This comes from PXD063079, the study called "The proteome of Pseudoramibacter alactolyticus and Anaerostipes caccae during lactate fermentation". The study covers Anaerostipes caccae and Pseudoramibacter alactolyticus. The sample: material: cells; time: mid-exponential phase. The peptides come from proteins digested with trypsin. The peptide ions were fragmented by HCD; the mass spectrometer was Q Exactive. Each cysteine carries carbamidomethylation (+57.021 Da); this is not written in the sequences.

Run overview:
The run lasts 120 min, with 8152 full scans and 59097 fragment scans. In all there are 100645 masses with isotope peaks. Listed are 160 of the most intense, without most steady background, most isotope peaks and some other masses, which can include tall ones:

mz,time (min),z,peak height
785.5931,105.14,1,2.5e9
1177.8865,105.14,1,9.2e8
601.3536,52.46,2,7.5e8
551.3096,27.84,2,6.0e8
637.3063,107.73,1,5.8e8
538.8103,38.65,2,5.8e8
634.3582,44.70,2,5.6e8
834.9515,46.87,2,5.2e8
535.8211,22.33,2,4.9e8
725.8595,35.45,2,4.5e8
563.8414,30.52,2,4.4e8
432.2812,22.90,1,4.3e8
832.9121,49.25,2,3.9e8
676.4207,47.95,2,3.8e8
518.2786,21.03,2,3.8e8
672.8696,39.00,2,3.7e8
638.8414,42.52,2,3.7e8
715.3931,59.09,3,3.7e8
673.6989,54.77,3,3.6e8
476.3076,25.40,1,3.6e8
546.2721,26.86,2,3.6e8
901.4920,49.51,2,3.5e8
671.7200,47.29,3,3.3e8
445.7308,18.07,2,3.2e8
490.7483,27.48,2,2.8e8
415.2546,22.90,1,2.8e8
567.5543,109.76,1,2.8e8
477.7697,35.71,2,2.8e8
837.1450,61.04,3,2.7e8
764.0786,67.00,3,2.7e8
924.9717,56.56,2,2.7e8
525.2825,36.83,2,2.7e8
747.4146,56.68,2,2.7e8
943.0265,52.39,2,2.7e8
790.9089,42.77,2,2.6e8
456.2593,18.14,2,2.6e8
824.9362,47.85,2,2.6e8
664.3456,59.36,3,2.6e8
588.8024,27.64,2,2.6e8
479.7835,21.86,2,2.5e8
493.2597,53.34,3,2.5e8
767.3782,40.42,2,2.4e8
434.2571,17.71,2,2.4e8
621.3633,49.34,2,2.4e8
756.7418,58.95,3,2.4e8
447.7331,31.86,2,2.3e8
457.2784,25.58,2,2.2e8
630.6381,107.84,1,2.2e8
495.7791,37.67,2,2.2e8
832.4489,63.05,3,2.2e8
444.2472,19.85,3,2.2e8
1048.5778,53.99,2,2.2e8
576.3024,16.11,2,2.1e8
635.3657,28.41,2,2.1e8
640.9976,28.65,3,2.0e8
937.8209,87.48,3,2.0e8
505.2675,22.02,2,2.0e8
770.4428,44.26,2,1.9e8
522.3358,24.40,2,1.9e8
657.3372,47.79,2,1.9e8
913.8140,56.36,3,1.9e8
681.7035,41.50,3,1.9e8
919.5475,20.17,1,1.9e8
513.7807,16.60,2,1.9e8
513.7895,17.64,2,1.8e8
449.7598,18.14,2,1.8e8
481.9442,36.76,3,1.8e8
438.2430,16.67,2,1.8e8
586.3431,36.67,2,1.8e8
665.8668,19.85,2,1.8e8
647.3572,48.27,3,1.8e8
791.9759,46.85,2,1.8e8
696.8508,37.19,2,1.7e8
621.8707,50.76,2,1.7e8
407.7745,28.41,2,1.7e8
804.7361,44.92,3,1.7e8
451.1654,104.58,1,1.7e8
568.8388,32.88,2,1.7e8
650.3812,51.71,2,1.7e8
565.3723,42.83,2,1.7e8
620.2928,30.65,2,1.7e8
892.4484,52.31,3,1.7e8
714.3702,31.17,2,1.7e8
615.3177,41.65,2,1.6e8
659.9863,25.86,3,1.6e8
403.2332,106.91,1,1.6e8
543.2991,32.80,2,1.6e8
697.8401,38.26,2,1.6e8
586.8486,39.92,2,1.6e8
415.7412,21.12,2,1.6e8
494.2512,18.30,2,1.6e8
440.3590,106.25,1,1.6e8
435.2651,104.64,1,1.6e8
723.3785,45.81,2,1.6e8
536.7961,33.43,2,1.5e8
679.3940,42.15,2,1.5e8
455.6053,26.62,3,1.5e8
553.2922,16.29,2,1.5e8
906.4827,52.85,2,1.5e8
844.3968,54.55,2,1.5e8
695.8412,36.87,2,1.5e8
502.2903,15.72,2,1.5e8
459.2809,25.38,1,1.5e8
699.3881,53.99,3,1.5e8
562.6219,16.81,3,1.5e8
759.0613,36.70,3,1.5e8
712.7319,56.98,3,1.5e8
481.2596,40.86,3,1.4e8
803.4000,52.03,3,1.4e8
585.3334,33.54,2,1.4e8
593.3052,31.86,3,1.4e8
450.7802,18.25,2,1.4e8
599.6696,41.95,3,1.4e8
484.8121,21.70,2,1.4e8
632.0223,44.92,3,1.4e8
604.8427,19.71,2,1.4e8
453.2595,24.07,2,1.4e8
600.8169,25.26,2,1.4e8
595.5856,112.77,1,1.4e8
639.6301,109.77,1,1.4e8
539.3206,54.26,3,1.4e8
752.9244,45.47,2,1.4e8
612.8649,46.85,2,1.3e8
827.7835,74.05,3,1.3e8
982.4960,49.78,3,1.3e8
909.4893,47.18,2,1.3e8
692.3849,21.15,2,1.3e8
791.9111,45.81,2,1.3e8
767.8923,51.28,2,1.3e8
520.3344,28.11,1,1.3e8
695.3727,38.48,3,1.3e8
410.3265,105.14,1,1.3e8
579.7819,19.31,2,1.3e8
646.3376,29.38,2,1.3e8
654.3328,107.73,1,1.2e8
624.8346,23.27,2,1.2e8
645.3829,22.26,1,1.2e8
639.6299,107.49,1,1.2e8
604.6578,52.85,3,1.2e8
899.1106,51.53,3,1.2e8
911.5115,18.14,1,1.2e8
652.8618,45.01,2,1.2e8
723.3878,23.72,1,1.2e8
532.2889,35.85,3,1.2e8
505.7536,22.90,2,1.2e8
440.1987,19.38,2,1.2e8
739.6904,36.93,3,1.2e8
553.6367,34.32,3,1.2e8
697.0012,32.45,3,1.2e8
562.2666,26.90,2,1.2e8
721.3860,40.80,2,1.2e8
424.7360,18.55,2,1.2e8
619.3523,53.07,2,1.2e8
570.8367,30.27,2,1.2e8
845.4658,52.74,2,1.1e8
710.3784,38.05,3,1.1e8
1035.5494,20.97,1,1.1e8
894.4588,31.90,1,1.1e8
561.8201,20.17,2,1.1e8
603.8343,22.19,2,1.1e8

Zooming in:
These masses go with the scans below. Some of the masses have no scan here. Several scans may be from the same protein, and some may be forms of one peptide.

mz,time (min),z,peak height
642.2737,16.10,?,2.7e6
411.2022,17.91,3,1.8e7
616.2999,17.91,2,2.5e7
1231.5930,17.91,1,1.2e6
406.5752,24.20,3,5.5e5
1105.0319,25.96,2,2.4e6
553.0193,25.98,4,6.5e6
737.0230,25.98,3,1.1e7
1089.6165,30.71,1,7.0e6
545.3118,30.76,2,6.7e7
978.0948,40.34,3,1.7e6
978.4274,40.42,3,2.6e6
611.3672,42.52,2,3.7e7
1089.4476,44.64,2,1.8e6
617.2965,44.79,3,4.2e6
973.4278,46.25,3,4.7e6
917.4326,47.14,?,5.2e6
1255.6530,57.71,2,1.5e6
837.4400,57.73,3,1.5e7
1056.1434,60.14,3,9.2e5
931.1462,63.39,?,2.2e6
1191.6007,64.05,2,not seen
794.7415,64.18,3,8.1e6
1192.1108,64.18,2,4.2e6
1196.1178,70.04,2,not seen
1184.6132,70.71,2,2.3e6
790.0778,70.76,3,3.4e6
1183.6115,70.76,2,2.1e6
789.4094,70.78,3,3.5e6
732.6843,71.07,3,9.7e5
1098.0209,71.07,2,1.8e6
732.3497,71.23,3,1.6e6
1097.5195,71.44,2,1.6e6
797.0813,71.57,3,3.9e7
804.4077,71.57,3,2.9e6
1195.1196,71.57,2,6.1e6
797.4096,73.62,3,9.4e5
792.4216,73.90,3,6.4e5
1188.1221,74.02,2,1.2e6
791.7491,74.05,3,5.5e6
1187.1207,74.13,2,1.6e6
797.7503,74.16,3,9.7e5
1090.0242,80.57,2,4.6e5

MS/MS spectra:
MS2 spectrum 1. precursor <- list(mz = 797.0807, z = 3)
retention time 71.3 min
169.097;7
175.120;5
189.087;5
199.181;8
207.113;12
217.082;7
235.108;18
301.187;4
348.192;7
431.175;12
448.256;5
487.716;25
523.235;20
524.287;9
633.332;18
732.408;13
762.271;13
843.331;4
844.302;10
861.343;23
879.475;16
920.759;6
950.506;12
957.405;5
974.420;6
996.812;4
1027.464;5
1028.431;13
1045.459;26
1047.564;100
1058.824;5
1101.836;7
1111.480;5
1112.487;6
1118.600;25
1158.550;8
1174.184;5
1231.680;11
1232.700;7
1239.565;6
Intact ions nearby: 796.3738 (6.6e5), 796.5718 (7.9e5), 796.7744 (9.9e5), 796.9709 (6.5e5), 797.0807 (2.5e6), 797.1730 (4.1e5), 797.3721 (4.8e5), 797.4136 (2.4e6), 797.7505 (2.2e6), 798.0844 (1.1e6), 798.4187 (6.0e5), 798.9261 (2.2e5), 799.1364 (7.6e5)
Candidate peptides:
- AM[Oxidation]NEGNEVIAILAPAFVGQFGPK, 0.99
Protein: 4Fe-4S binding domain protein (ANACAC_03651, B0MJ46, Anaerostipes caccae)
Assignments: 1047.564: y10, 1045.459: b10, 1118.600: y11, 861.343: b8, 633.332: y6, 879.475: y8, 732.408: y7, 1028.431: b10-NH3, 762.271: b7, 950.506: y9, 1231.680: y12, 844.302: b8-NH3, 524.287: y10(2+), 1158.550: b11, 169.097: int. AP, 974.420: b9, 448.256: y4, 957.405: b9-NH3, 1027.464: b10-H2O, 843.331: b8-H2O, 301.187: y3

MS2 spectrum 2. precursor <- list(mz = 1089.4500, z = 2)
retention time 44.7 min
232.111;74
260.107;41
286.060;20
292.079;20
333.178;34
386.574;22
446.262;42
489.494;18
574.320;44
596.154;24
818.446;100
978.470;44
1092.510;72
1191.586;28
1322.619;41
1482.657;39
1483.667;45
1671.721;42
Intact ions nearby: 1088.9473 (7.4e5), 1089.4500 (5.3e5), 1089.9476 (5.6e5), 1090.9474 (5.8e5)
Candidate peptides:
- CVSCGMCMVNCPFGAIADK as its M+1 isotope, 0.99
Protein: 4Fe-4S binding domain protein (ANACAC_03651, B0MJ46, Anaerostipes caccae)
Assignments: 818.446: y8, 232.111: a2, 1092.510: y10, 1483.667: y13+i, 574.320: y6, 978.470: y9, 446.262: y4, 1322.619: y12, 260.107: b2, 1482.657: y13, 333.178: y3, 1191.586: y11, 292.079: int. MC

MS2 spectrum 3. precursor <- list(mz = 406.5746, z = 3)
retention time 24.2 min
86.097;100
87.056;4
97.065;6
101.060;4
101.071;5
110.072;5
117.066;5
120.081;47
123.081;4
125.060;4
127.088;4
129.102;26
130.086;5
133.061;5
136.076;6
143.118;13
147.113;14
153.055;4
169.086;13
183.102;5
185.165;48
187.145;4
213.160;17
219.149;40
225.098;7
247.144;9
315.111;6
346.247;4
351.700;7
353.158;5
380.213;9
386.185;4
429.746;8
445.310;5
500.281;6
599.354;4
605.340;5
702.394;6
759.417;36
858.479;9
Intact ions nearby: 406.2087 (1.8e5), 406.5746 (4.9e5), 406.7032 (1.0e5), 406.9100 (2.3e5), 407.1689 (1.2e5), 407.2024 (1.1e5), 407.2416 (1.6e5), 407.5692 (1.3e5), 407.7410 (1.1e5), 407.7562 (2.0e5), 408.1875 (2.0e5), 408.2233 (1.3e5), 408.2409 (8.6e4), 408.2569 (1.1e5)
Candidate peptides:
- IVFVGPCVAKK, 0.99
Protein: 4Fe-4S binding domain protein (ANACAC_03651, B0MJ46, Anaerostipes caccae)
Assignments: 86.097: imm L/I, 185.165: a2, 120.081: imm F, 219.149: int. VF-CO, 759.417: y7, 129.102: y1-H2O, 213.160: b2, 147.113: y1, 380.213: y7(2+), 858.479: y8, 247.144: int. VF, 429.746: y8(2+), 351.700: y6(2+), 702.394: y6, 315.111: int. GPC, 605.340: y5, 130.086: y1-NH3, 445.310: y4, 346.247: y3

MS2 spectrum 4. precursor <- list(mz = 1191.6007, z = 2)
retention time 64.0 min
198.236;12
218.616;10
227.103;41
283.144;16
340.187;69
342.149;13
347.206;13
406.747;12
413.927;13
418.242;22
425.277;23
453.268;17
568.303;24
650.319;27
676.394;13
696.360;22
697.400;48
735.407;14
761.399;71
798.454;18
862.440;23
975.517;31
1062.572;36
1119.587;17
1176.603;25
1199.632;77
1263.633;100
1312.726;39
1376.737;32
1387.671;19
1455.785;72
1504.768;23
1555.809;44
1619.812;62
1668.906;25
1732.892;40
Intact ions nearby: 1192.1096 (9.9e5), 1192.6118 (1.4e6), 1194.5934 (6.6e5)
Candidate peptides:
- YFPELIDQISNSLTPM[Oxidation]VATAR, 0.90
Protein: 4Fe-4S binding domain protein (ANACAC_03651, B0MJ46, Anaerostipes caccae)
Assignments: 1263.633: y12, 1199.632: y12-CH4SO, 761.399: y7, 340.187: int. PEL, 1619.812: y15, 697.400: y7-CH4SO, 1555.809: y15-CH4SO, 227.103: int. PE, 1732.892: y16, 1312.726: y13-CH4SO, 1062.572: y10, 1376.737: y13, 975.517: y9, 650.319: b5, 1176.603: y11, 568.303: int. PELID, 1504.768: y14, 862.440: y8, 696.360: int. PELIDQ, 418.242: y4, 798.454: y8-CH4SO, 1119.587: b9, 453.268: int. PELI, 283.144: a2, 347.206: y3

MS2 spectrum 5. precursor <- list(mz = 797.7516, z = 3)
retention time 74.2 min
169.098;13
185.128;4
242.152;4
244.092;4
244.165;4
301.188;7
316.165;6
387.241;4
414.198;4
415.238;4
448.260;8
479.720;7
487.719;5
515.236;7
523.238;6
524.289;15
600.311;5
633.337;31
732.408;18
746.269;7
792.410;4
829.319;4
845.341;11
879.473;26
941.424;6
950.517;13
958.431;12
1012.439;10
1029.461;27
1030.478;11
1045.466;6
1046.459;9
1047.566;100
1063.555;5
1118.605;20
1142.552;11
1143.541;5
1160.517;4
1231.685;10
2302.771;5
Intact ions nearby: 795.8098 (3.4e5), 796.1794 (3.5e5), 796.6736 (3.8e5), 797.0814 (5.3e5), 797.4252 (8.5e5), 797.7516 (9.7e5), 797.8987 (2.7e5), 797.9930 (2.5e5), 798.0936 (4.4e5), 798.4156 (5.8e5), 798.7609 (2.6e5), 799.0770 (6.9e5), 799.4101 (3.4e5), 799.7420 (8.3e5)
Candidate peptides:
- AM[Oxidation]NEGNEVIAILAPAFVGQFGPK as its M+2 isotope, 0.98
Protein: 4Fe-4S binding domain protein (ANACAC_03651, B0MJ46, Anaerostipes caccae)
Assignments: 1047.566: y10, 633.337: y6, 879.473: y8, 1118.605: y11, 732.408: y7, 524.289: y10(2+), 169.098: int. AP, 950.517: y9, 1231.685: y12, 448.260: y4, 301.188: y3, 316.165: int. PAF, 1045.466: b10, 185.128: int. IA, 415.238: int. PAFV, 244.165: y2, 244.092: int. NE

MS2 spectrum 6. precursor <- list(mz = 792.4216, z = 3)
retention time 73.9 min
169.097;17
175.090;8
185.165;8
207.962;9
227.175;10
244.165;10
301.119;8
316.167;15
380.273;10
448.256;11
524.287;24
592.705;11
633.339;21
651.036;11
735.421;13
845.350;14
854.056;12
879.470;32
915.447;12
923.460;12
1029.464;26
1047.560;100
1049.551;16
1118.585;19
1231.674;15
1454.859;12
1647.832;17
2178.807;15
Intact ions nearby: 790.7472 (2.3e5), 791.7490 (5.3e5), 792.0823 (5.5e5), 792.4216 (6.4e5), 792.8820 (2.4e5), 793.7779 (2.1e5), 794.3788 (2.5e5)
Candidate peptides:
- AMNEGNEVIAILAPAFVGQFGPK as its M+2 isotope, 0.90
Protein: 4Fe-4S binding domain protein (ANACAC_03651, B0MJ46, Anaerostipes caccae)
Assignments: 1047.560: y10, 879.470: y8, 1029.464: b10, 524.287: y10(2+), 633.339: y6, 1118.585: y11, 169.097: int. AP, 316.167: int. PAF, 1231.674: y12, 845.350: b8, 448.256: y4, 227.175: int. IL, 244.165: y2, 175.090: a2

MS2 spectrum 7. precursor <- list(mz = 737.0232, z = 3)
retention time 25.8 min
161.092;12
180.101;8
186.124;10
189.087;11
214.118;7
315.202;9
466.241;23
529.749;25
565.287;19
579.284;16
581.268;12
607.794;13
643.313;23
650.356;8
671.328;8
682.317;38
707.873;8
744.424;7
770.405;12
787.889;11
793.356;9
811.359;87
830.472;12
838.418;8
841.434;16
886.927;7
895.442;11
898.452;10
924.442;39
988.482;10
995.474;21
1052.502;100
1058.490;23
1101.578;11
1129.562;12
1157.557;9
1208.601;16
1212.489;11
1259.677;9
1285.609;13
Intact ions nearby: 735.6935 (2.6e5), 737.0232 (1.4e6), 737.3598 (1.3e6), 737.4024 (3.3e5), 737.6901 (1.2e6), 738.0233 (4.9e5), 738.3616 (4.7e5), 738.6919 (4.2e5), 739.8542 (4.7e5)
Candidate peptides:
- KRPCEVACGVGAIETDYAGR, 0.99
Protein: 4Fe-4S binding domain protein (ANACAC_03651, B0MJ46, Anaerostipes caccae)
Assignments: 1052.502: y10, 811.359: y7, 924.442: y8, 682.317: y6, 529.749: b9(2+), 1058.490: b9, 643.313: b12(2+), 466.241: y4, 995.474: y9, 841.434: b7, 579.284: b10(2+), 1208.601: y12, 1285.609: b12, 607.794: b11(2+), 770.405: b6, 581.268: y5, 1129.562: a10, 1157.557: b10, 793.356: y7-H2O, 671.328: b5, 214.118: int. GVG

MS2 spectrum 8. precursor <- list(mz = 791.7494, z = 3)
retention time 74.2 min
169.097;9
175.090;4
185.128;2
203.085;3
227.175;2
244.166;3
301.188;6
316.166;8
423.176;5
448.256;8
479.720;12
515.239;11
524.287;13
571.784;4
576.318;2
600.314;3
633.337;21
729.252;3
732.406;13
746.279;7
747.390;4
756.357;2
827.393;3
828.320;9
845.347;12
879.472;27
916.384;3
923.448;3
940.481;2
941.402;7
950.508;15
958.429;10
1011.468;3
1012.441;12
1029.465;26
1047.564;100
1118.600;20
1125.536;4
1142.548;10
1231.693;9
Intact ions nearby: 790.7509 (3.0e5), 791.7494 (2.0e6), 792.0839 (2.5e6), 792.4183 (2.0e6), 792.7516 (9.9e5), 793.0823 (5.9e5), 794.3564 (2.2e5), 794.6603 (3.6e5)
Relative to scan 1, this peptide measures about 15.99 Da lighter. Shared peaks include that scan's y6, y7, y8, y9, y10, y10(2+), y11 and y12. Moved by the same mass: that scan's b7 to 746.279, b8 to 845.347, b9 to 958.429, b10 to 1029.465, b11 to 1142.548.
Candidate peptides:
- AMNEGNEVIAILAPAFVGQFGPK, 0.99
Protein: 4Fe-4S binding domain protein (ANACAC_03651, B0MJ46, Anaerostipes caccae)
Assignments: 1047.564: y10, 879.472: y8, 1029.465: b10, 633.337: y6, 1118.600: y11, 950.508: y9, 732.406: y7, 524.287: y10(2+), 845.347: b8, 1012.441: b10-NH3, 958.429: b9, 1142.548: b11, 169.097: int. AP, 828.320: b8-NH3, 1231.693: y12, 316.166: int. PAF, 448.256: y4, 941.402: b9-NH3, 746.279: b7, 301.188: y3, 175.090: a2, 1125.536: b11-NH3, 729.252: b7-NH3, 244.166: y2, 600.314: int. PAFVGQ, 203.085: b2, 1011.468: b10-H2O, 227.175: int. IL, 576.318: y5, 185.128: int. IA

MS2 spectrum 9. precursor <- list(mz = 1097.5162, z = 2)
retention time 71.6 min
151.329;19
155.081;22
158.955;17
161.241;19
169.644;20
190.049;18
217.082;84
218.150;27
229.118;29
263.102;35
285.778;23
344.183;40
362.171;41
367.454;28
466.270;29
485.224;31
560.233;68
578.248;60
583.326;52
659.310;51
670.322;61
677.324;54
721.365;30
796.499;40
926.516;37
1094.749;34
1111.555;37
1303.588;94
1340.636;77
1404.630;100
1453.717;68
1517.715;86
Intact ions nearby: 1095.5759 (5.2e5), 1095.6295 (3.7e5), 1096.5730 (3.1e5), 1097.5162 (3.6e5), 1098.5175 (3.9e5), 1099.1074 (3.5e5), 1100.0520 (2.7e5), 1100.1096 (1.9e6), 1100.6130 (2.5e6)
Candidate peptides:
- SEVDFVITFEELDGM[Oxidation]FTAK, 0.90
Protein: 4Fe-4S binding domain protein (ANACAC_03651, B0MJ46, Anaerostipes caccae)
Assignments: 1404.630: y12, 1303.588: y11, 1517.715: y13, 217.082: b2, 1340.636: y12-CH4SO, 1453.717: y13-CH4SO, 560.233: b5-H2O, 670.322: y6, 578.248: b5, 659.310: b6-H2O, 362.171: int. VDF, 263.102: int. DF, 466.270: y4, 229.118: int. EV, 218.150: y2

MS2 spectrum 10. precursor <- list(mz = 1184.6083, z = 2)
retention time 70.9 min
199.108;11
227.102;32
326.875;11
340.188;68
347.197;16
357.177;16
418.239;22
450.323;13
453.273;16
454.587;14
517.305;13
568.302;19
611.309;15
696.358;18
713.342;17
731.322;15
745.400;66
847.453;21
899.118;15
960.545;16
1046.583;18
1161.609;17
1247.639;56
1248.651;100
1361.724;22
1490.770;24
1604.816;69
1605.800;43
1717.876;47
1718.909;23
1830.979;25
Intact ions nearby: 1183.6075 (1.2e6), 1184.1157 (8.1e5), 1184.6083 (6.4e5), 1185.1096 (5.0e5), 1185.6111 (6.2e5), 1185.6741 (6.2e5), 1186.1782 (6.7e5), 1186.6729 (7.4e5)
Candidate peptides:
- YFPELIDQ[Deamidated]ISNSLTPMVATAR as its M+1 isotope, 0.70
- YFPELIDQISNSLTPMVATAR as its M+2 isotope, 0.15
Protein: 4Fe-4S binding domain protein (ANACAC_03651, B0MJ46, Anaerostipes caccae)
Assignments under the best match: 1248.651: y12+i, 1604.816: y15, 340.188: int. PEL, 745.400: y7, 1247.639: y12, 1717.876: y16, 1605.800: b14-NH3, 227.102: int. PE, 1830.979: y17, 418.239: y4, 1046.583: y10, 453.273: int. PELI, 347.197: y3, 517.305: y5, 199.108: int. TP

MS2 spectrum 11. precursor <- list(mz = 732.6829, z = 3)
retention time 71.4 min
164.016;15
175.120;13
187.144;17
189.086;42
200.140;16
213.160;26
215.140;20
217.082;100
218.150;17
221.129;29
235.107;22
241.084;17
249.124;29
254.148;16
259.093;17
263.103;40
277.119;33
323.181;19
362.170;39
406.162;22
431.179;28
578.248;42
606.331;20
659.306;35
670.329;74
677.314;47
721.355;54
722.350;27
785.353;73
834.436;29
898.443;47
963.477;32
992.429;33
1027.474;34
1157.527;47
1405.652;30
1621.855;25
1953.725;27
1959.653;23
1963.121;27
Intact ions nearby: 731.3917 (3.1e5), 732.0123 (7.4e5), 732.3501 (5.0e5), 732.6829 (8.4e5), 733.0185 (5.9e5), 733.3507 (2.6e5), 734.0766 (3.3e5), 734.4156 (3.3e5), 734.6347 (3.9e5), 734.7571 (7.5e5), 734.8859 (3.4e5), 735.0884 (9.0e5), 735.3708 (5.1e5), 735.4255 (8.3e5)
Candidate peptides:
- SEVDFVITFEELDGM[Oxidation]FTAK as its M+2 isotope, 0.99
Protein: 4Fe-4S binding domain protein (ANACAC_03651, B0MJ46, Anaerostipes caccae)
Assignments: 217.082: b2, 670.329: y6, 785.353: y7, 721.355: y7-CH4SO, 677.314: b6, 898.443: y8, 189.086: a2, 578.248: b5, 263.103: int. DF, 362.170: int. VDF, 659.306: b6-H2O, 1027.474: y9, 277.119: int. FE, 963.477: y9-CH4SO, 249.124: int. TF, 834.436: y8-CH4SO, 221.129: int. TF-CO, 431.179: b4, 213.160: int. VI, 235.107: int. DF-CO, 406.162: int. FEE, 606.331: y6-CH4SO, 215.140: int. IT, 241.084: int. EE-H2O, 187.144: int. IT-CO, 259.093: int. EE, 218.150: y2, 200.140: y2-H2O

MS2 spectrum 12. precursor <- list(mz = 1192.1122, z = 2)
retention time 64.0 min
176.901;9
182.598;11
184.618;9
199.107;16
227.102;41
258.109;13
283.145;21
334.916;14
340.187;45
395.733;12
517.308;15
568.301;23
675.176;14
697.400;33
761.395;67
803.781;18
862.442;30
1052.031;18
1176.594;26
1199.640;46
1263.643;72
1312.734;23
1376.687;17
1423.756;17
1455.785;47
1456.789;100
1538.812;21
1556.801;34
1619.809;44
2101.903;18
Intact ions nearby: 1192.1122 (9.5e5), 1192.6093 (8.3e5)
Candidate peptides:
- YFPELIDQISNSLTPM[Oxidation]VATAR as its M+1 isotope, 0.80
- YFPELIDQISNSLTP[Oxidation]MVATAR as its M+1 isotope, 0.10
Protein: 4Fe-4S binding domain protein (ANACAC_03651, B0MJ46, Anaerostipes caccae)
Assignments under the best match: 1263.643: y12, 761.395: y7, 1199.640: y12-CH4SO, 340.187: int. PEL, 1619.809: y15, 697.400: y7-CH4SO, 862.442: y8, 1176.594: y11, 283.145: a2, 517.308: y5

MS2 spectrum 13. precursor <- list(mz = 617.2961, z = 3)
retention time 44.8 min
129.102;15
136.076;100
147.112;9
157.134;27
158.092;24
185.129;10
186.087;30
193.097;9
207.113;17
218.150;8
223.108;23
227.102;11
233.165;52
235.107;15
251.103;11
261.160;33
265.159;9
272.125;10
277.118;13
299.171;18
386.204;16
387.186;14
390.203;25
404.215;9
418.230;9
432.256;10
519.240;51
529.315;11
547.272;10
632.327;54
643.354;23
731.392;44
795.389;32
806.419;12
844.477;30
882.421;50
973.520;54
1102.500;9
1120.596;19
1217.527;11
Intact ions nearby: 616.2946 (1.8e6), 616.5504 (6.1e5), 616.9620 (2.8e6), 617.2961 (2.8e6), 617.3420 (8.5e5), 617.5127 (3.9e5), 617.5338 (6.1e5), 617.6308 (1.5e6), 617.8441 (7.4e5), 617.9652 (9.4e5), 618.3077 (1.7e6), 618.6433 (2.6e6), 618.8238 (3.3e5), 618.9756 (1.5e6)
Candidate peptides:
- NAISFVDGYSYIDQEK as its M+1 isotope, 0.99
Protein: 4Fe-4S binding domain protein (ANACAC_03651, B0MJ46, Anaerostipes caccae)
Assignments: 136.076: imm Y, 632.327: y5, 519.240: y4, 882.421: y7, 795.389: y6, 186.087: b2, 157.134: int. AI-CO, 158.092: a2, 223.108: int. YS-CO, 299.171: b3, 207.113: int. SF-CO, 386.204: b4, 129.102: y1-H2O, 235.107: int. SF, 387.186: y3-NH3, 251.103: int. YS, 272.125: int. VDG, 185.129: int. AI, 404.215: y3, 1102.500: y9, 147.112: y1

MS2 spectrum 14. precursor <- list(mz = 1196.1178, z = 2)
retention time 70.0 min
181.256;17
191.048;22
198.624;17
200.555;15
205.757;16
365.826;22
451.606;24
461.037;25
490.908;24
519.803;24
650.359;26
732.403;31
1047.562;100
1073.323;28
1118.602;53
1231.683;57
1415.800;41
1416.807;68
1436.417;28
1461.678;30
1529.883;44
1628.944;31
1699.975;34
Candidate peptides:
- AM[Oxidation]NEGNEVIAILAPAFVGQFGPK as its M+2 isotope, 0.50
- AM[Oxidation]NEGN[Deamidated]EVIAILAPAFVGQFGPK as its M+1 isotope, 0.05
Protein: 4Fe-4S binding domain protein (ANACAC_03651, B0MJ46, Anaerostipes caccae), if the peptide is right
Assignments under the best match: 1047.562: y10, 1416.807: y14+i, 1231.683: y12, 1118.602: y11, 1415.800: y14, 732.403: y7

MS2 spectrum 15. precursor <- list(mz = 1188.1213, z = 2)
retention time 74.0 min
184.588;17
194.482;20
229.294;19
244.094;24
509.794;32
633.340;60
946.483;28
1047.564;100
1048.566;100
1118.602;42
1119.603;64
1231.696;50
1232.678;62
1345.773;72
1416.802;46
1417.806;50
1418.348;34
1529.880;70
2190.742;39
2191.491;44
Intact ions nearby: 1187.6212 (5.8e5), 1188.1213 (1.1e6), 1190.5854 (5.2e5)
Candidate peptides:
- AMNEGNEVIAILAPAFVGQFGPK as its M+2 isotope, 0.55
Protein: 4Fe-4S binding domain protein (ANACAC_03651, B0MJ46, Anaerostipes caccae), if the peptide is right
Assignments: 1048.566: y10+i, 1047.564: y10, 1119.603: y11+i, 633.340: y6, 1231.696: y12, 1118.602: y11

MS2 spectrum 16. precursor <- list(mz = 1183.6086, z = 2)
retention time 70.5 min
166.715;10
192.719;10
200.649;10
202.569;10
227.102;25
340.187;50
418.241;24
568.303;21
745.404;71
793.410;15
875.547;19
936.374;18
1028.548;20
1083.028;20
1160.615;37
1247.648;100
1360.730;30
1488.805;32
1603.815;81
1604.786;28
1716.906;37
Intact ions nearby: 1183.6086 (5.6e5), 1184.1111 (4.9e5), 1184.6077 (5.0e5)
Relative to scan 4, the neutral mass is about 15.98 Da lighter. Shared peaks include scan 4's y4. Moved by the same mass: scan 4's y7 to 745.404, y11 to 1160.615, y12 to 1247.648, y13 to 1360.730, y14 to 1488.805.
Candidate peptides:
- YFPELIDQISNSLTPMVATAR, 0.90
Protein: 4Fe-4S binding domain protein (ANACAC_03651, B0MJ46, Anaerostipes caccae)
Assignments: 1247.648: y12, 1603.815: y15, 745.404: y7, 340.187: int. PEL, 1160.615: y11, 1716.906: y16, 1488.805: y14, 1360.730: y13, 1604.786: b14-NH3, 227.102: int. PE, 418.241: y4, 568.303: int. PELID, 1028.548: y19(2+), 793.410: y15-H2O(2+)

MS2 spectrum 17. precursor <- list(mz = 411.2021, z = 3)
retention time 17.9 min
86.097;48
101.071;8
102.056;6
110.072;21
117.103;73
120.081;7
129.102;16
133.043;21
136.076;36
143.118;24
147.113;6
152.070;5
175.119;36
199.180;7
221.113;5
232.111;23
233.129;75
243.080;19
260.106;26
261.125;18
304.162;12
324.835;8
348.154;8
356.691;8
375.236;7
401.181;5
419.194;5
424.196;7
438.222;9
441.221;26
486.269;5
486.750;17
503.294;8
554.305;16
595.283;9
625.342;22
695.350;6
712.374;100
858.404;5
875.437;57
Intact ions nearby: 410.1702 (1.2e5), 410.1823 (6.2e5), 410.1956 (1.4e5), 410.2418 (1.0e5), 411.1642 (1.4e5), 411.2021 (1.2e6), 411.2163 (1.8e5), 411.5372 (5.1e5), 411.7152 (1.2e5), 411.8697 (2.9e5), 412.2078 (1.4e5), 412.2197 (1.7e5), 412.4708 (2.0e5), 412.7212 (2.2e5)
Candidate peptides:
- VCPYSAIHER, 0.99
Protein: 4Fe-4S binding domain protein (ANACAC_03651, B0MJ46, Anaerostipes caccae)
Assignments: 712.374: y6, 233.129: int. PY-CO, 875.437: y7, 86.097: imm L/I, 136.076: imm Y, 175.119: y1, 260.106: b2, 441.221: y3, 232.111: a2, 625.342: y5, 110.072: imm H, 133.043: imm C(cam), 261.125: int. PY, 486.750: y8(2+), 554.305: y4, 304.162: y2, 438.222: y7(2+), 324.835: y8(3+), 348.154: int. PYS, 356.691: y6(2+), 424.196: y3-NH3, 695.350: y6-NH3, 102.056: imm E, 419.194: int. PYSA, 221.113: y3(2+), 858.404: y7-NH3

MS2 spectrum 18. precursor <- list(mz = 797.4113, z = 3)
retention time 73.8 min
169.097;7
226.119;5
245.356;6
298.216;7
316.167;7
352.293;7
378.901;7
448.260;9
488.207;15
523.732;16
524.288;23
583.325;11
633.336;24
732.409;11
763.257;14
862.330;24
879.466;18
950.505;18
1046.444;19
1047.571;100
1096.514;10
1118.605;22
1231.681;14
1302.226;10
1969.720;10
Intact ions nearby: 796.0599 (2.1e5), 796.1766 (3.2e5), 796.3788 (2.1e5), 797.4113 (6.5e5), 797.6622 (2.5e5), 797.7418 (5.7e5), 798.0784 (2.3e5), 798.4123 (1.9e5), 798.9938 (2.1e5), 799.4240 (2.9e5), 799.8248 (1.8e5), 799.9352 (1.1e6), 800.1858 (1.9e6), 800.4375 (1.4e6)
Compared with scan 1, this peptide measures about 0.99 Da heavier. The peaks in common include scan 1's y6, y7, y8, y9, y10, y10(2+), y11 and y12. Moved by the same mass: scan 1's b7 to 763.257, b8 to 862.330, b10 to 1046.444.
Candidate peptides:
- AM[Oxidation]N[Deamidated]EGNEVIAILAPAFVGQFGPK, 0.50
- AM[Oxidation]NEGN[Deamidated]EVIAILAPAFVGQFGPK, 0.40
Protein: 4Fe-4S binding domain protein (ANACAC_03651, B0MJ46, Anaerostipes caccae)
Assignments under the best match: 1047.571: y10, 862.330: b8, 633.336: y6, 524.288: y10(2+), 1118.605: y11, 1046.444: b10, 950.505: y9, 879.466: y8, 1231.681: y12, 763.257: b7, 732.409: y7, 448.260: y4, 316.167: int. PAF, 298.216: int. IAI, 169.097: int. AP

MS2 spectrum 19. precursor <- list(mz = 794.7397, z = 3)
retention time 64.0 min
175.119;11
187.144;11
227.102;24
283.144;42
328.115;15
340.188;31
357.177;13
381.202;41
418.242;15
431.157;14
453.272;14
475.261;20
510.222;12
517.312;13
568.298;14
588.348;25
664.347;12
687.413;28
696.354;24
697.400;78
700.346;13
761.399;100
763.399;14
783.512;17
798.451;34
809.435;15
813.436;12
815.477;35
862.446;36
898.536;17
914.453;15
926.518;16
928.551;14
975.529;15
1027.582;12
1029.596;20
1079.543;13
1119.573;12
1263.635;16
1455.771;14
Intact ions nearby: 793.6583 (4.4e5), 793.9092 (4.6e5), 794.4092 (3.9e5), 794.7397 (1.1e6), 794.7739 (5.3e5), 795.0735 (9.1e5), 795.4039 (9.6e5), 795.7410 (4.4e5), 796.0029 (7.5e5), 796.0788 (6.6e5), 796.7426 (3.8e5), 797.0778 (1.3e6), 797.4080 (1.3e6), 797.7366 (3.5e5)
The same neutral mass as scan 4, in a different charge state and at about the same time. Shared peaks include scan 4's b9, y4, y7, y8, y9 and y12.
Candidate peptides:
- YFPELIDQISNSLTPM[Oxidation]VATAR, 0.90
Protein: 4Fe-4S binding domain protein (ANACAC_03651, B0MJ46, Anaerostipes caccae)
Assignments: 761.399: y7, 697.400: y7-CH4SO, 283.144: a2, 381.202: y7(2+), 862.446: y8, 798.451: y8-CH4SO, 340.188: int. PEL, 696.354: int. PELIDQ, 1263.635: y12, 975.529: y9, 418.242: y4, 453.272: int. PELI, 763.399: b6, 568.298: int. PELID, 357.177: int. IDQ, 517.312: y5, 1119.573: b9, 664.347: y6, 175.119: y1

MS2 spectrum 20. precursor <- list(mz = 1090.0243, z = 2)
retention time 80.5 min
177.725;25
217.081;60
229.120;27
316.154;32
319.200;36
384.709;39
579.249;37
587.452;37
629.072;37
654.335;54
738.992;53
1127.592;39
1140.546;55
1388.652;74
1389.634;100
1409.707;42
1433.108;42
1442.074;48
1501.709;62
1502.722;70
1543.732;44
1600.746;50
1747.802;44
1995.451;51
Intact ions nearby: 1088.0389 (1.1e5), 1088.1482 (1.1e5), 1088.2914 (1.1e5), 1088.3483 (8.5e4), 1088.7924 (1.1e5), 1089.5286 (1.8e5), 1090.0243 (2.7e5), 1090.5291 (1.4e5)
Candidate peptides:
- SEVDFVITFEELDGMFTAK as its M+1 isotope, 0.90
Protein: 4Fe-4S binding domain protein (ANACAC_03651, B0MJ46, Anaerostipes caccae)
Assignments: 1388.652: y12, 1502.722: y13+i, 1501.709: y13, 217.081: b2, 1140.546: y10, 654.335: y6, 1409.707: b12, 319.200: y3, 316.154: b3

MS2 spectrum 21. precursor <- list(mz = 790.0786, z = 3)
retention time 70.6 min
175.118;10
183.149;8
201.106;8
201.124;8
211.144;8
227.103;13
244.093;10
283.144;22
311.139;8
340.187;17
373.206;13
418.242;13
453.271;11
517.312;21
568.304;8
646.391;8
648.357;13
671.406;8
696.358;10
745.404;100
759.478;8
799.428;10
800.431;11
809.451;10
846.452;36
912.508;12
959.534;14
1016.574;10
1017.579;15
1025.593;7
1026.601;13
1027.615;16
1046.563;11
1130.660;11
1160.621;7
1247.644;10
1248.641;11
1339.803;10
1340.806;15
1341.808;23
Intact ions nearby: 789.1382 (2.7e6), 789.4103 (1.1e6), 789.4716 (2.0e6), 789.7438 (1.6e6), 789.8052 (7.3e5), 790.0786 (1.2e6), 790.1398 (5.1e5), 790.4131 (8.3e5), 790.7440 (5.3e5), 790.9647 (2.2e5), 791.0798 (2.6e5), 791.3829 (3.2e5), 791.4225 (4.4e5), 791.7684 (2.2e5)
Candidate peptides:
- YFPELIDQISNSLTPMVATAR as its M+2 isotope, 0.99
Protein: 4Fe-4S binding domain protein (ANACAC_03651, B0MJ46, Anaerostipes caccae)
Assignments: 745.404: y7, 846.452: y8, 283.144: a2, 517.312: y5, 340.187: int. PEL, 959.534: y9, 227.103: int. PE, 648.357: y6, 373.206: y7(2+), 418.242: y4, 1046.563: y10, 453.271: int. PELI, 1248.641: y12+i, 244.093: int. DQ, 1247.644: y12, 696.358: int. PELIDQ, 175.118: y1, 201.124: int. IS, 311.139: b2, 1160.621: y11

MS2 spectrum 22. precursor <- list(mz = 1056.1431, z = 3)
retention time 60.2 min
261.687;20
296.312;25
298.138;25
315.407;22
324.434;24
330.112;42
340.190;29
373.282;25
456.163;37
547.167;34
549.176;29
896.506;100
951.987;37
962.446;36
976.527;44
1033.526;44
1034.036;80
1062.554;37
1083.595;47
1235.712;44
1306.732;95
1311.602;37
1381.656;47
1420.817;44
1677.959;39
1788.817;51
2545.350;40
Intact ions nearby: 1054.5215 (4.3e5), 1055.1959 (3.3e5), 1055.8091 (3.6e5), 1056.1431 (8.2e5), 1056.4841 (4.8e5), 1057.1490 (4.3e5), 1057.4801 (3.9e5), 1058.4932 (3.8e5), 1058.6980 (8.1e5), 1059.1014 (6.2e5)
Candidate peptides:
- CVSCGMCM[Oxidation]VNCPFGAIADKSQIYQLIK, 0.35
- CVSCGM[Oxidation]CMVNCPFGAIADKSQIYQLIK, 0.25
Protein: 4Fe-4S binding domain protein (ANACAC_03651, B0MJ46, Anaerostipes caccae), if the peptide is right
Assignments under the best match: 896.506: y16(2+), 1306.732: y11, 1034.036: y18(2+)+i, 1235.712: y10, 976.527: y17(2+), 1033.526: y18(2+), 373.282: y3

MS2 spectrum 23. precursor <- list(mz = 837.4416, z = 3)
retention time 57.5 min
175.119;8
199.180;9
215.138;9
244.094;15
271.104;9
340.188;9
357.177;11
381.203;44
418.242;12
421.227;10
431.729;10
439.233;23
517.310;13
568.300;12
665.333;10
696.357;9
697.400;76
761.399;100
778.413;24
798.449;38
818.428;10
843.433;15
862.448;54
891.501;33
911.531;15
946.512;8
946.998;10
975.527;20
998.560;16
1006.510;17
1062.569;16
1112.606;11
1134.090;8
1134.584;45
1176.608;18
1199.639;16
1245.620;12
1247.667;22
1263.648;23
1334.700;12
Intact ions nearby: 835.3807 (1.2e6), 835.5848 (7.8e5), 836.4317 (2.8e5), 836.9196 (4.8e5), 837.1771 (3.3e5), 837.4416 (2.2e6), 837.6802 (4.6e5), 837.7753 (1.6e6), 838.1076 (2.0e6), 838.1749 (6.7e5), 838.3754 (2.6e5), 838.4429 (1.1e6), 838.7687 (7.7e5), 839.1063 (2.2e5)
Relative to scan 19, this peptide measures about 128.11 Da heavier. Recurring here: scan 19's y1, y4, y5, y7, y7(2+), y8, y9 and y12. Moved by the same mass: scan 19's b6 to 891.501 (b7 here), b9 to 1247.667 (b10 here).
Candidate peptides:
- KYFPELIDQISNSLTPM[Oxidation]VATAR, 0.99
Protein: 4Fe-4S binding domain protein (ANACAC_03651, B0MJ46, Anaerostipes caccae)
Assignments: 761.399: y7, 697.400: y7-CH4SO, 862.448: y8, 1134.584: b9, 381.203: y7(2+), 798.449: y8-CH4SO, 891.501: b7, 778.413: b6, 1263.648: y12, 439.233: b3, 1247.667: b10, 975.527: y9, 1176.608: y11, 1199.639: y12-CH4SO, 1062.569: y10, 998.560: y10-CH4SO, 244.094: int. DQ, 911.531: y9-CH4SO, 517.310: y5, 568.300: int. PELID, 1334.700: b11, 418.242: y4, 1245.620: y12-H2O, 1112.606: y11-CH4SO, 357.177: int. IDQ, 665.333: b5, 431.729: y8(2+), 421.227: b3-H2O, 215.138: int. LT, 340.188: int. PEL, 696.357: int. PELIDQ, 175.119: y1

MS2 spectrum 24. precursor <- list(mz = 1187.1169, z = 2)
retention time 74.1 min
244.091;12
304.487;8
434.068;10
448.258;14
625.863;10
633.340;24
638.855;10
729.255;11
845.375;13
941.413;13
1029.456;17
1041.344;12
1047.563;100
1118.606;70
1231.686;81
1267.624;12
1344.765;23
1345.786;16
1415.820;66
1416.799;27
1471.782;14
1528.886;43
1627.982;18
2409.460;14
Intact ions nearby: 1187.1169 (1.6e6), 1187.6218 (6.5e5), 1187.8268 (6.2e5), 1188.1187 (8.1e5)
Same neutral mass as scan 8, at another charge and at about the same time. Shared peaks include scan 8's b10, y4, y6, y10, y11 and y12.
Candidate peptides:
- AMNEGNEVIAILAPAFVGQFGPK, 0.90
Protein: 4Fe-4S binding domain protein (ANACAC_03651, B0MJ46, Anaerostipes caccae)
Assignments: 1047.563: y10, 1231.686: y12, 1118.606: y11, 1415.820: y14, 1528.886: y15, 633.340: y6, 1344.765: y13, 1627.982: y16, 1029.456: b10, 448.258: y4, 941.413: b9-NH3, 244.091: int. NE, 729.255: b7-NH3

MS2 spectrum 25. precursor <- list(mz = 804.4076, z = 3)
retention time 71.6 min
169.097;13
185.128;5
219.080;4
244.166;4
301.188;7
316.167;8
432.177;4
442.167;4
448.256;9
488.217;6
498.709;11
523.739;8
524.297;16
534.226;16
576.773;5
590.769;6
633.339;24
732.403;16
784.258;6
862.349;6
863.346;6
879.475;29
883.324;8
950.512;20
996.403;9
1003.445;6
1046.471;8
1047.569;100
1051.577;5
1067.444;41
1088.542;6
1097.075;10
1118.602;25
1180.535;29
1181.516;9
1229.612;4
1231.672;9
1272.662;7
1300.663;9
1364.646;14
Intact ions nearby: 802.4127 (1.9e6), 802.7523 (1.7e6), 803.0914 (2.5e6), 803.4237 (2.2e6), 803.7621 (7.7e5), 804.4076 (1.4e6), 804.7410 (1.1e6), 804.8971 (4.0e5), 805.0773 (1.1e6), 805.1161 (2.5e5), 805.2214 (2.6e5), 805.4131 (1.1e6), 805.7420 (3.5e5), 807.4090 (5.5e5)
Against scan 1, the neutral mass is about 21.98 Da heavier. Shared peaks include that scan's y4, y6, y7, y8, y9, y10, y11 and y12. Moved by the same mass: scan 1's b7 to 784.258, b8 to 883.324, b9 to 996.403, b10 to 1067.444, b11 to 1180.535.
Candidate peptides:
- AM[Oxidation]NEGNEVIAILAPAFVGQFGPK with a sodium ion in place of a proton (+21.982 Da); the site is not settled, 0.90
Protein: 4Fe-4S binding domain protein (ANACAC_03651, B0MJ46, Anaerostipes caccae)
Assignments: 1047.569: y10, 1067.444: b10, 879.475: y8, 1180.535: b11, 1118.602: y11, 633.339: y6, 950.512: y9, 732.403: y7, 1364.646: b13, 169.097: int. AP, 1097.075: y21(2+), 448.256: y4, 996.403: b9, 1231.672: y12, 883.324: b8, 316.167: int. PAF, 301.188: y3, 784.258: b7, 1003.445: b10-CH4SO, 185.128: int. IA, 244.166: y2, 1229.612: b12-CH4SO, 219.080: b2

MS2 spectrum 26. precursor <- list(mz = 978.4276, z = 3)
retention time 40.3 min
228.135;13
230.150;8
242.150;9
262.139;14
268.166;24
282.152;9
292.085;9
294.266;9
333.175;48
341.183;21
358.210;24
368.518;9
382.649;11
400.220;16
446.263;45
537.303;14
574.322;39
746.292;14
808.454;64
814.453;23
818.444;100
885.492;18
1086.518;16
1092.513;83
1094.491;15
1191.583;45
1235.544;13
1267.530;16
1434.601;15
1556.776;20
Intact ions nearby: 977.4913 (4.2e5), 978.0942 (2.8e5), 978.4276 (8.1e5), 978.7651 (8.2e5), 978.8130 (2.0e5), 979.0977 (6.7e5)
Candidate peptides:
- ATINPDKCVSCGMCM[Oxidation]VNCPFGAIADK as its M+1 isotope, 0.50
- ATINPDKCVSCGM[Oxidation]CMVNCPFGAIADK as its M+1 isotope, 0.40
Protein: 4Fe-4S binding domain protein (ANACAC_03651, B0MJ46, Anaerostipes caccae)
Assignments under the best match: 818.444: y8, 1092.513: y10, 333.175: y3, 446.263: y4, 1191.583: y11, 574.322: y6, 268.166: b3-H2O, 341.183: int. PDK, 400.220: b4, 1086.518: b10, 1434.601: b13, 262.139: y2, 228.135: int. IN, 242.150: int. GAI

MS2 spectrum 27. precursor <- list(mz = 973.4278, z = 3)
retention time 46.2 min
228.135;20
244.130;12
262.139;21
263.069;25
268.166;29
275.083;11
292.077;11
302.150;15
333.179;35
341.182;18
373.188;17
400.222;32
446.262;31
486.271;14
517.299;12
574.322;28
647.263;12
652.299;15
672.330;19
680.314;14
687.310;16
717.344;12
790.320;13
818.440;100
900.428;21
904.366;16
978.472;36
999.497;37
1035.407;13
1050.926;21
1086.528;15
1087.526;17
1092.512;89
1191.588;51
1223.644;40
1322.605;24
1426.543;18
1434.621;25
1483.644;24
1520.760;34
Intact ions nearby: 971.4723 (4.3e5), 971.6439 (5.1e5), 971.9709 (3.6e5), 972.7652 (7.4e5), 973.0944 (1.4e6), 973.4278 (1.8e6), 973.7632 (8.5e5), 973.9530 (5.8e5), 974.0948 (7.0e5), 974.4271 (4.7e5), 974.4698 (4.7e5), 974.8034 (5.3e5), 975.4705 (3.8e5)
Candidate peptides:
- ATINPDKCVSCGMCMVNCPFGAIADK as its M+2 isotope, 0.99
Protein: 4Fe-4S binding domain protein (ANACAC_03651, B0MJ46, Anaerostipes caccae)
Assignments: 818.440: y8, 1092.512: y10, 1191.588: y11, 999.497: b9, 978.472: y9, 333.179: y3, 400.222: b4, 446.262: y4, 268.166: b3-H2O, 574.322: y6, 1434.621: b13, 900.428: b8, 262.139: y2, 228.135: int. IN, 341.182: int. PDK, 373.188: int. PFGA, 1087.526: b10+i, 904.366: b16-NH3(2+), 302.150: int. PFG, 1086.528: b10, 652.299: b12(2+), 486.271: int. PFGAI, 517.299: y5, 244.130: y2-H2O, 292.077: int. MC, 275.083: int. NC

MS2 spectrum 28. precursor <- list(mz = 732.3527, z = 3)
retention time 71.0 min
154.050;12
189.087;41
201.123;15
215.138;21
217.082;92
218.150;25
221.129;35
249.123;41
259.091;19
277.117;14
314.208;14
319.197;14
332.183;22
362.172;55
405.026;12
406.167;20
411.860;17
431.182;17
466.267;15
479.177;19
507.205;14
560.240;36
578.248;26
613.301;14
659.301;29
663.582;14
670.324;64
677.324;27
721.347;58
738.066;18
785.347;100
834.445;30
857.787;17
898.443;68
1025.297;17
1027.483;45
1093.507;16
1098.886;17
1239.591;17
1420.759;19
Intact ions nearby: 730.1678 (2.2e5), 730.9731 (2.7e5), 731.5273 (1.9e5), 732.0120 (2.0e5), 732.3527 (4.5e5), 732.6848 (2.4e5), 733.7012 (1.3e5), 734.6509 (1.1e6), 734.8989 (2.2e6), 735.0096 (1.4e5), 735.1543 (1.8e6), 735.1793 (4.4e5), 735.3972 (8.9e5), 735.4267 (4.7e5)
Candidate peptides:
- SEVDFVITFEELDGM[Oxidation]FTAK as its M+1 isotope, 0.99
Protein: 4Fe-4S binding domain protein (ANACAC_03651, B0MJ46, Anaerostipes caccae)
Assignments: 785.347: y7, 217.082: b2, 898.443: y8, 670.324: y6, 362.172: int. VDF, 1027.483: y9, 249.123: int. TF, 189.087: a2, 560.240: b5-H2O, 221.129: int. TF-CO, 659.301: b6-H2O, 677.324: b6, 578.248: b5, 218.150: y2, 215.138: int. IT, 259.091: int. EE, 431.182: b4, 1239.591: y11-CH4SO, 201.123: y2-NH3, 466.267: y4, 277.117: int. FE, 613.301: y5, 314.208: int. VIT, 319.197: y3

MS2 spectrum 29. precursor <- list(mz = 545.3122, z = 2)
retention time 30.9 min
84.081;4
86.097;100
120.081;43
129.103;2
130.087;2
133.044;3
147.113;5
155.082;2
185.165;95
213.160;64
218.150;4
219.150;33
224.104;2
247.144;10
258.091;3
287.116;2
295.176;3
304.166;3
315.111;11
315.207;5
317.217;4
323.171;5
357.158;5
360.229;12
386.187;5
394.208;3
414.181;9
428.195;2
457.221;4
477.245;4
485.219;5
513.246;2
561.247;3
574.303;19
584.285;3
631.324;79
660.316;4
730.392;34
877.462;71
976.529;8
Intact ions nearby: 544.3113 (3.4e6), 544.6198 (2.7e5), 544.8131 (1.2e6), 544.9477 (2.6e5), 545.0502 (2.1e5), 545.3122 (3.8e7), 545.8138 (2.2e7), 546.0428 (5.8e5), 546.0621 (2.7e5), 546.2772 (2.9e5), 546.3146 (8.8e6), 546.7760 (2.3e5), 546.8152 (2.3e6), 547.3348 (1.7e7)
Relative to scan 3, the neutral mass is about 128.09 Da lighter. The peaks in common include scan 3's b2 and y1. Moved by the same mass: scan 3's y3 to 218.150 (y2 here), y4 to 317.217 (y3 here), y5 to 477.245 (y4 here), y6 to 574.303 (y5 here), y7 to 631.324 (y6 here).
Candidate peptides:
- IVFVGPCVAK, 0.99
Protein: 4Fe-4S binding domain protein (ANACAC_03651, B0MJ46, Anaerostipes caccae)
Assignments: 86.097: imm L/I, 185.165: a2, 631.324: y6, 877.462: y8, 213.160: b2, 120.081: imm F, 730.392: y7, 219.150: int. VF-CO, 574.303: y5, 360.229: b3, 315.111: int. GPC, 247.144: int. VF, 414.181: int. VGPC, 976.529: y9, 147.113: y1, 357.158: int. PCV, 477.245: y4, 317.217: y3, 218.150: y2, 84.081: imm K-NH3, 258.091: int. PC, 133.044: imm C(cam), 304.166: int. FVG, 129.103: y1-H2O, 428.195: int. PCVA, 155.082: int. GP, 130.087: y1-NH3

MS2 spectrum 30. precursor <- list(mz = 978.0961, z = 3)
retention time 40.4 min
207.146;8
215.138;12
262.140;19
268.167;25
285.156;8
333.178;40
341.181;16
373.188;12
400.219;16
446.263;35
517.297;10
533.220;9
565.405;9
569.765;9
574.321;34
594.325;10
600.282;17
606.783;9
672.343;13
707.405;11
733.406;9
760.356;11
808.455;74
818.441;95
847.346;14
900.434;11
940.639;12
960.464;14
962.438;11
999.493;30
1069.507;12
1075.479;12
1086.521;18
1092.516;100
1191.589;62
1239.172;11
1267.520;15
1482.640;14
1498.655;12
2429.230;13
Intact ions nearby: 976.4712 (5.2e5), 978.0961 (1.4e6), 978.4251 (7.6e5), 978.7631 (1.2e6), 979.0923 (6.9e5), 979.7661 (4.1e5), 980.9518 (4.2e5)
Candidate peptides:
- ATINPDKCVSCGM[Oxidation]CMVNCPFGAIADK, 0.75
- ATINPDKCVSCGMCM[Oxidation]VNCPFGAIADK, 0.25
Protein: 4Fe-4S binding domain protein (ANACAC_03651, B0MJ46, Anaerostipes caccae)
Assignments under the best match: 1092.516: y10, 818.441: y8, 1191.589: y11, 333.178: y3, 446.263: y4, 574.321: y6, 999.493: b9, 268.167: b3-H2O, 262.140: y2, 1086.521: b10, 600.282: int. PDKCV, 400.219: b4, 341.181: int. PDK, 1482.640: y13, 960.464: y9-H2O, 373.188: int. PFGA, 1075.479: y10-NH3, 215.138: int. TI, 1069.507: b10-NH3, 900.434: b8, 517.297: y5

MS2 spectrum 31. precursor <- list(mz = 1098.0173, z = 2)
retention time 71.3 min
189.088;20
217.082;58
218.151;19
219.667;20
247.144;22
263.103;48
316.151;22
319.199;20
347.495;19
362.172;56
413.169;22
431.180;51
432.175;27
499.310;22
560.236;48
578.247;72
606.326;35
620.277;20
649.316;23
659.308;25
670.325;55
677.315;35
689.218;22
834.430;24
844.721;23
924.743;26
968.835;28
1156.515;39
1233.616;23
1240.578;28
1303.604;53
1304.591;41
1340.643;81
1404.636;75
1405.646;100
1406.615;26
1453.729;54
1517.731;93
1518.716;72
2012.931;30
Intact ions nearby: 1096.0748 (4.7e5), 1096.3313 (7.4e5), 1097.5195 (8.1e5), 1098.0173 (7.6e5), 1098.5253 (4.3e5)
Candidate peptides:
- SEVDFVITFEELDGM[Oxidation]FTAK as its M+1 isotope, 0.99
Protein: 4Fe-4S binding domain protein (ANACAC_03651, B0MJ46, Anaerostipes caccae)
Assignments: 1405.646: y12+i, 1517.731: y13, 1340.643: y12-CH4SO, 1404.636: y12, 578.247: b5, 217.082: b2, 362.172: int. VDF, 670.325: y6, 1453.729: y13-CH4SO, 1303.604: y11, 431.180: b4, 560.236: b5-H2O, 263.103: int. DF, 1156.515: y10, 677.315: b6, 606.326: y6-CH4SO, 659.308: b6-H2O, 247.144: int. FV, 413.169: b4-H2O, 316.151: b3, 189.088: a2, 319.199: y3, 218.151: y2

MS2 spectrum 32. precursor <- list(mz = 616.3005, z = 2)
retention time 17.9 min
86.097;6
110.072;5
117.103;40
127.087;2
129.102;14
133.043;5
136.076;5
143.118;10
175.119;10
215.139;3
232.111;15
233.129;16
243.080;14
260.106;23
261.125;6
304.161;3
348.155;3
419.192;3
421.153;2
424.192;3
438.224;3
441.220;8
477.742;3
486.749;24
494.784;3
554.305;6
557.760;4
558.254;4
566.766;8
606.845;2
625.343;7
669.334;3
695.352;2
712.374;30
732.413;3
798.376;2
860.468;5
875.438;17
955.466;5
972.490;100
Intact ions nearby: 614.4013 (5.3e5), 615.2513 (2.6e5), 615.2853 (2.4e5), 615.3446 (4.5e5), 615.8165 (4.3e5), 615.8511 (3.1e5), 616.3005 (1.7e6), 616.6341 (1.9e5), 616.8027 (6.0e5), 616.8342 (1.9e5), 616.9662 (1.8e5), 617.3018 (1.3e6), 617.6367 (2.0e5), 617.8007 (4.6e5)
Same neutral mass as scan 17, at another charge and at about the same time. The peaks in common include that scan's y2, y3, y4, y5, y6, y7, y7(2+) and y8(2+).
Candidate peptides:
- VCPYSAIHER, 0.99
Protein: 4Fe-4S binding domain protein (ANACAC_03651, B0MJ46, Anaerostipes caccae)
Assignments: 972.490: y8, 712.374: y6, 486.749: y8(2+), 260.106: b2, 875.438: y7, 233.129: int. PY-CO, 232.111: a2, 175.119: y1, 441.220: y3, 566.766: y9(2+), 625.343: y5, 261.125: int. PY, 86.097: imm L/I, 554.305: y4, 136.076: imm Y, 955.466: y8-NH3, 133.043: imm C(cam), 110.072: imm H, 558.254: y9-NH3(2+), 557.760: y9-H2O(2+), 438.224: y7(2+), 348.155: int. PYS, 424.192: y3-NH3, 304.161: y2, 477.742: y8-H2O(2+), 669.334: int. PYSAIH, 419.192: int. PYSA, 421.153: int. CPY, 695.352: y6-NH3

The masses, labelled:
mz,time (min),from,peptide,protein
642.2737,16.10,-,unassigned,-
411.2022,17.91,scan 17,VCPYSAIHER,4Fe-4S binding domain protein (B0MJ46)
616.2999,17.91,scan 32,VCPYSAIHER,4Fe-4S binding domain protein (B0MJ46)
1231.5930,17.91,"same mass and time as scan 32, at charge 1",VCPYSAIHER,4Fe-4S binding domain protein (B0MJ46)
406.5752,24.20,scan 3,IVFVGPCVAKK,4Fe-4S binding domain protein (B0MJ46)
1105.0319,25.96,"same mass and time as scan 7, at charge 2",KRPCEVACGVGAIETDYAGR,4Fe-4S binding domain protein (B0MJ46)
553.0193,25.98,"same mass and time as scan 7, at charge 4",KRPCEVACGVGAIETDYAGR,4Fe-4S binding domain protein (B0MJ46)
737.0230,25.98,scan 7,KRPCEVACGVGAIETDYAGR,4Fe-4S binding domain protein (B0MJ46)
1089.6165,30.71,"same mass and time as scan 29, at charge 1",IVFVGPCVAK,4Fe-4S binding domain protein (B0MJ46)
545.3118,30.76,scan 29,IVFVGPCVAK,4Fe-4S binding domain protein (B0MJ46)
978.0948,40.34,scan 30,ATINPDKCVSCGM[Oxidation]CMVNCPFGAIADK (site uncertain),4Fe-4S binding domain protein (B0MJ46)
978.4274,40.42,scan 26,ATINPDKCVSCGMCM[Oxidation]VNCPFGAIADK as its M+1 isotope (site uncertain),4Fe-4S binding domain protein (B0MJ46)
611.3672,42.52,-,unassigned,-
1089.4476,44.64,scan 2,CVSCGMCMVNCPFGAIADK as its M+1 isotope,4Fe-4S binding domain protein (B0MJ46)
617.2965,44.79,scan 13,NAISFVDGYSYIDQEK as its M+1 isotope,4Fe-4S binding domain protein (B0MJ46)
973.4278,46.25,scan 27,ATINPDKCVSCGMCMVNCPFGAIADK as its M+2 isotope,4Fe-4S binding domain protein (B0MJ46)
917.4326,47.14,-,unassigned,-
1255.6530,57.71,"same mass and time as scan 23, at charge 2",KYFPELIDQISNSLTPM[Oxidation]VATAR,4Fe-4S binding domain protein (B0MJ46)
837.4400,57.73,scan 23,KYFPELIDQISNSLTPM[Oxidation]VATAR,4Fe-4S binding domain protein (B0MJ46)
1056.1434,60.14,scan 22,CVSCGMCM[Oxidation]VNCPFGAIADKSQIYQLIK (only a guess),"4Fe-4S binding domain protein (B0MJ46), if the peptide is right"
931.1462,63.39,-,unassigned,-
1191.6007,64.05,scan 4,YFPELIDQISNSLTPM[Oxidation]VATAR,4Fe-4S binding domain protein (B0MJ46)
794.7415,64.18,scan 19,YFPELIDQISNSLTPM[Oxidation]VATAR,4Fe-4S binding domain protein (B0MJ46)
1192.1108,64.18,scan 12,YFPELIDQISNSLTPM[Oxidation]VATAR as its M+1 isotope (site uncertain),4Fe-4S binding domain protein (B0MJ46)
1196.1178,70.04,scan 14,AM[Oxidation]NEGNEVIAILAPAFVGQFGPK as its M+2 isotope (only a guess),"4Fe-4S binding domain protein (B0MJ46), if the peptide is right"
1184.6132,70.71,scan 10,YFPELIDQ[Deamidated]ISNSLTPMVATAR as its M+1 isotope (uncertain),4Fe-4S binding domain protein (B0MJ46)
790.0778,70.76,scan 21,YFPELIDQISNSLTPMVATAR as its M+2 isotope,4Fe-4S binding domain protein (B0MJ46)
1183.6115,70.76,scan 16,YFPELIDQISNSLTPMVATAR,4Fe-4S binding domain protein (B0MJ46)
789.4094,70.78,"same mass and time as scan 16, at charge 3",YFPELIDQISNSLTPMVATAR,4Fe-4S binding domain protein (B0MJ46)
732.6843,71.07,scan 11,SEVDFVITFEELDGM[Oxidation]FTAK as its M+2 isotope,4Fe-4S binding domain protein (B0MJ46)
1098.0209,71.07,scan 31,SEVDFVITFEELDGM[Oxidation]FTAK as its M+1 isotope,4Fe-4S binding domain protein (B0MJ46)
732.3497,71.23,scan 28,SEVDFVITFEELDGM[Oxidation]FTAK as its M+1 isotope,4Fe-4S binding domain protein (B0MJ46)
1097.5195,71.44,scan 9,SEVDFVITFEELDGM[Oxidation]FTAK,4Fe-4S binding domain protein (B0MJ46)
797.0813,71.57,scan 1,AM[Oxidation]NEGNEVIAILAPAFVGQFGPK,4Fe-4S binding domain protein (B0MJ46)
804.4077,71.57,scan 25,"AM[Oxidation]NEGNEVIAILAPAFVGQFGPK and a sodium ion in place of a proton (+21.982 Da), position not fixed by the fragments",4Fe-4S binding domain protein (B0MJ46)
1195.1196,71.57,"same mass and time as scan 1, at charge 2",AM[Oxidation]NEGNEVIAILAPAFVGQFGPK,4Fe-4S binding domain protein (B0MJ46)
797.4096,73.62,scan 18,AM[Oxidation]N[Deamidated]EGNEVIAILAPAFVGQFGPK (site uncertain),4Fe-4S binding domain protein (B0MJ46)
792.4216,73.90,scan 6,AMNEGNEVIAILAPAFVGQFGPK as its M+2 isotope,4Fe-4S binding domain protein (B0MJ46)
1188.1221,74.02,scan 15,AMNEGNEVIAILAPAFVGQFGPK as its M+2 isotope (uncertain),"4Fe-4S binding domain protein (B0MJ46), if the peptide is right"
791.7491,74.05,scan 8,AMNEGNEVIAILAPAFVGQFGPK,4Fe-4S binding domain protein (B0MJ46)
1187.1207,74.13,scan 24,AMNEGNEVIAILAPAFVGQFGPK,4Fe-4S binding domain protein (B0MJ46)
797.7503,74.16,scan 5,AM[Oxidation]NEGNEVIAILAPAFVGQFGPK as its M+2 isotope,4Fe-4S binding domain protein (B0MJ46)
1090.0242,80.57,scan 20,SEVDFVITFEELDGMFTAK as its M+1 isotope,4Fe-4S binding domain protein (B0MJ46)

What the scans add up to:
- Scans 1, 2, 3, 4, 5, 6, 7, 8, 9, 10, 11, 12, 13, 16, 17, 18, 19, 20, 21, 23, 24, 25, 26, 27, 28, 29, 30, 31 and 32: 11 peptides of 4Fe-4S binding domain protein (ANACAC_03651, B0MJ46, Anaerostipes caccae). These scans cover residues 134-149, 159-214, 223-245, 307-328, 339-349 and 359-377 of its 495 residues. Scans 14, 15 and 22 may belong here too.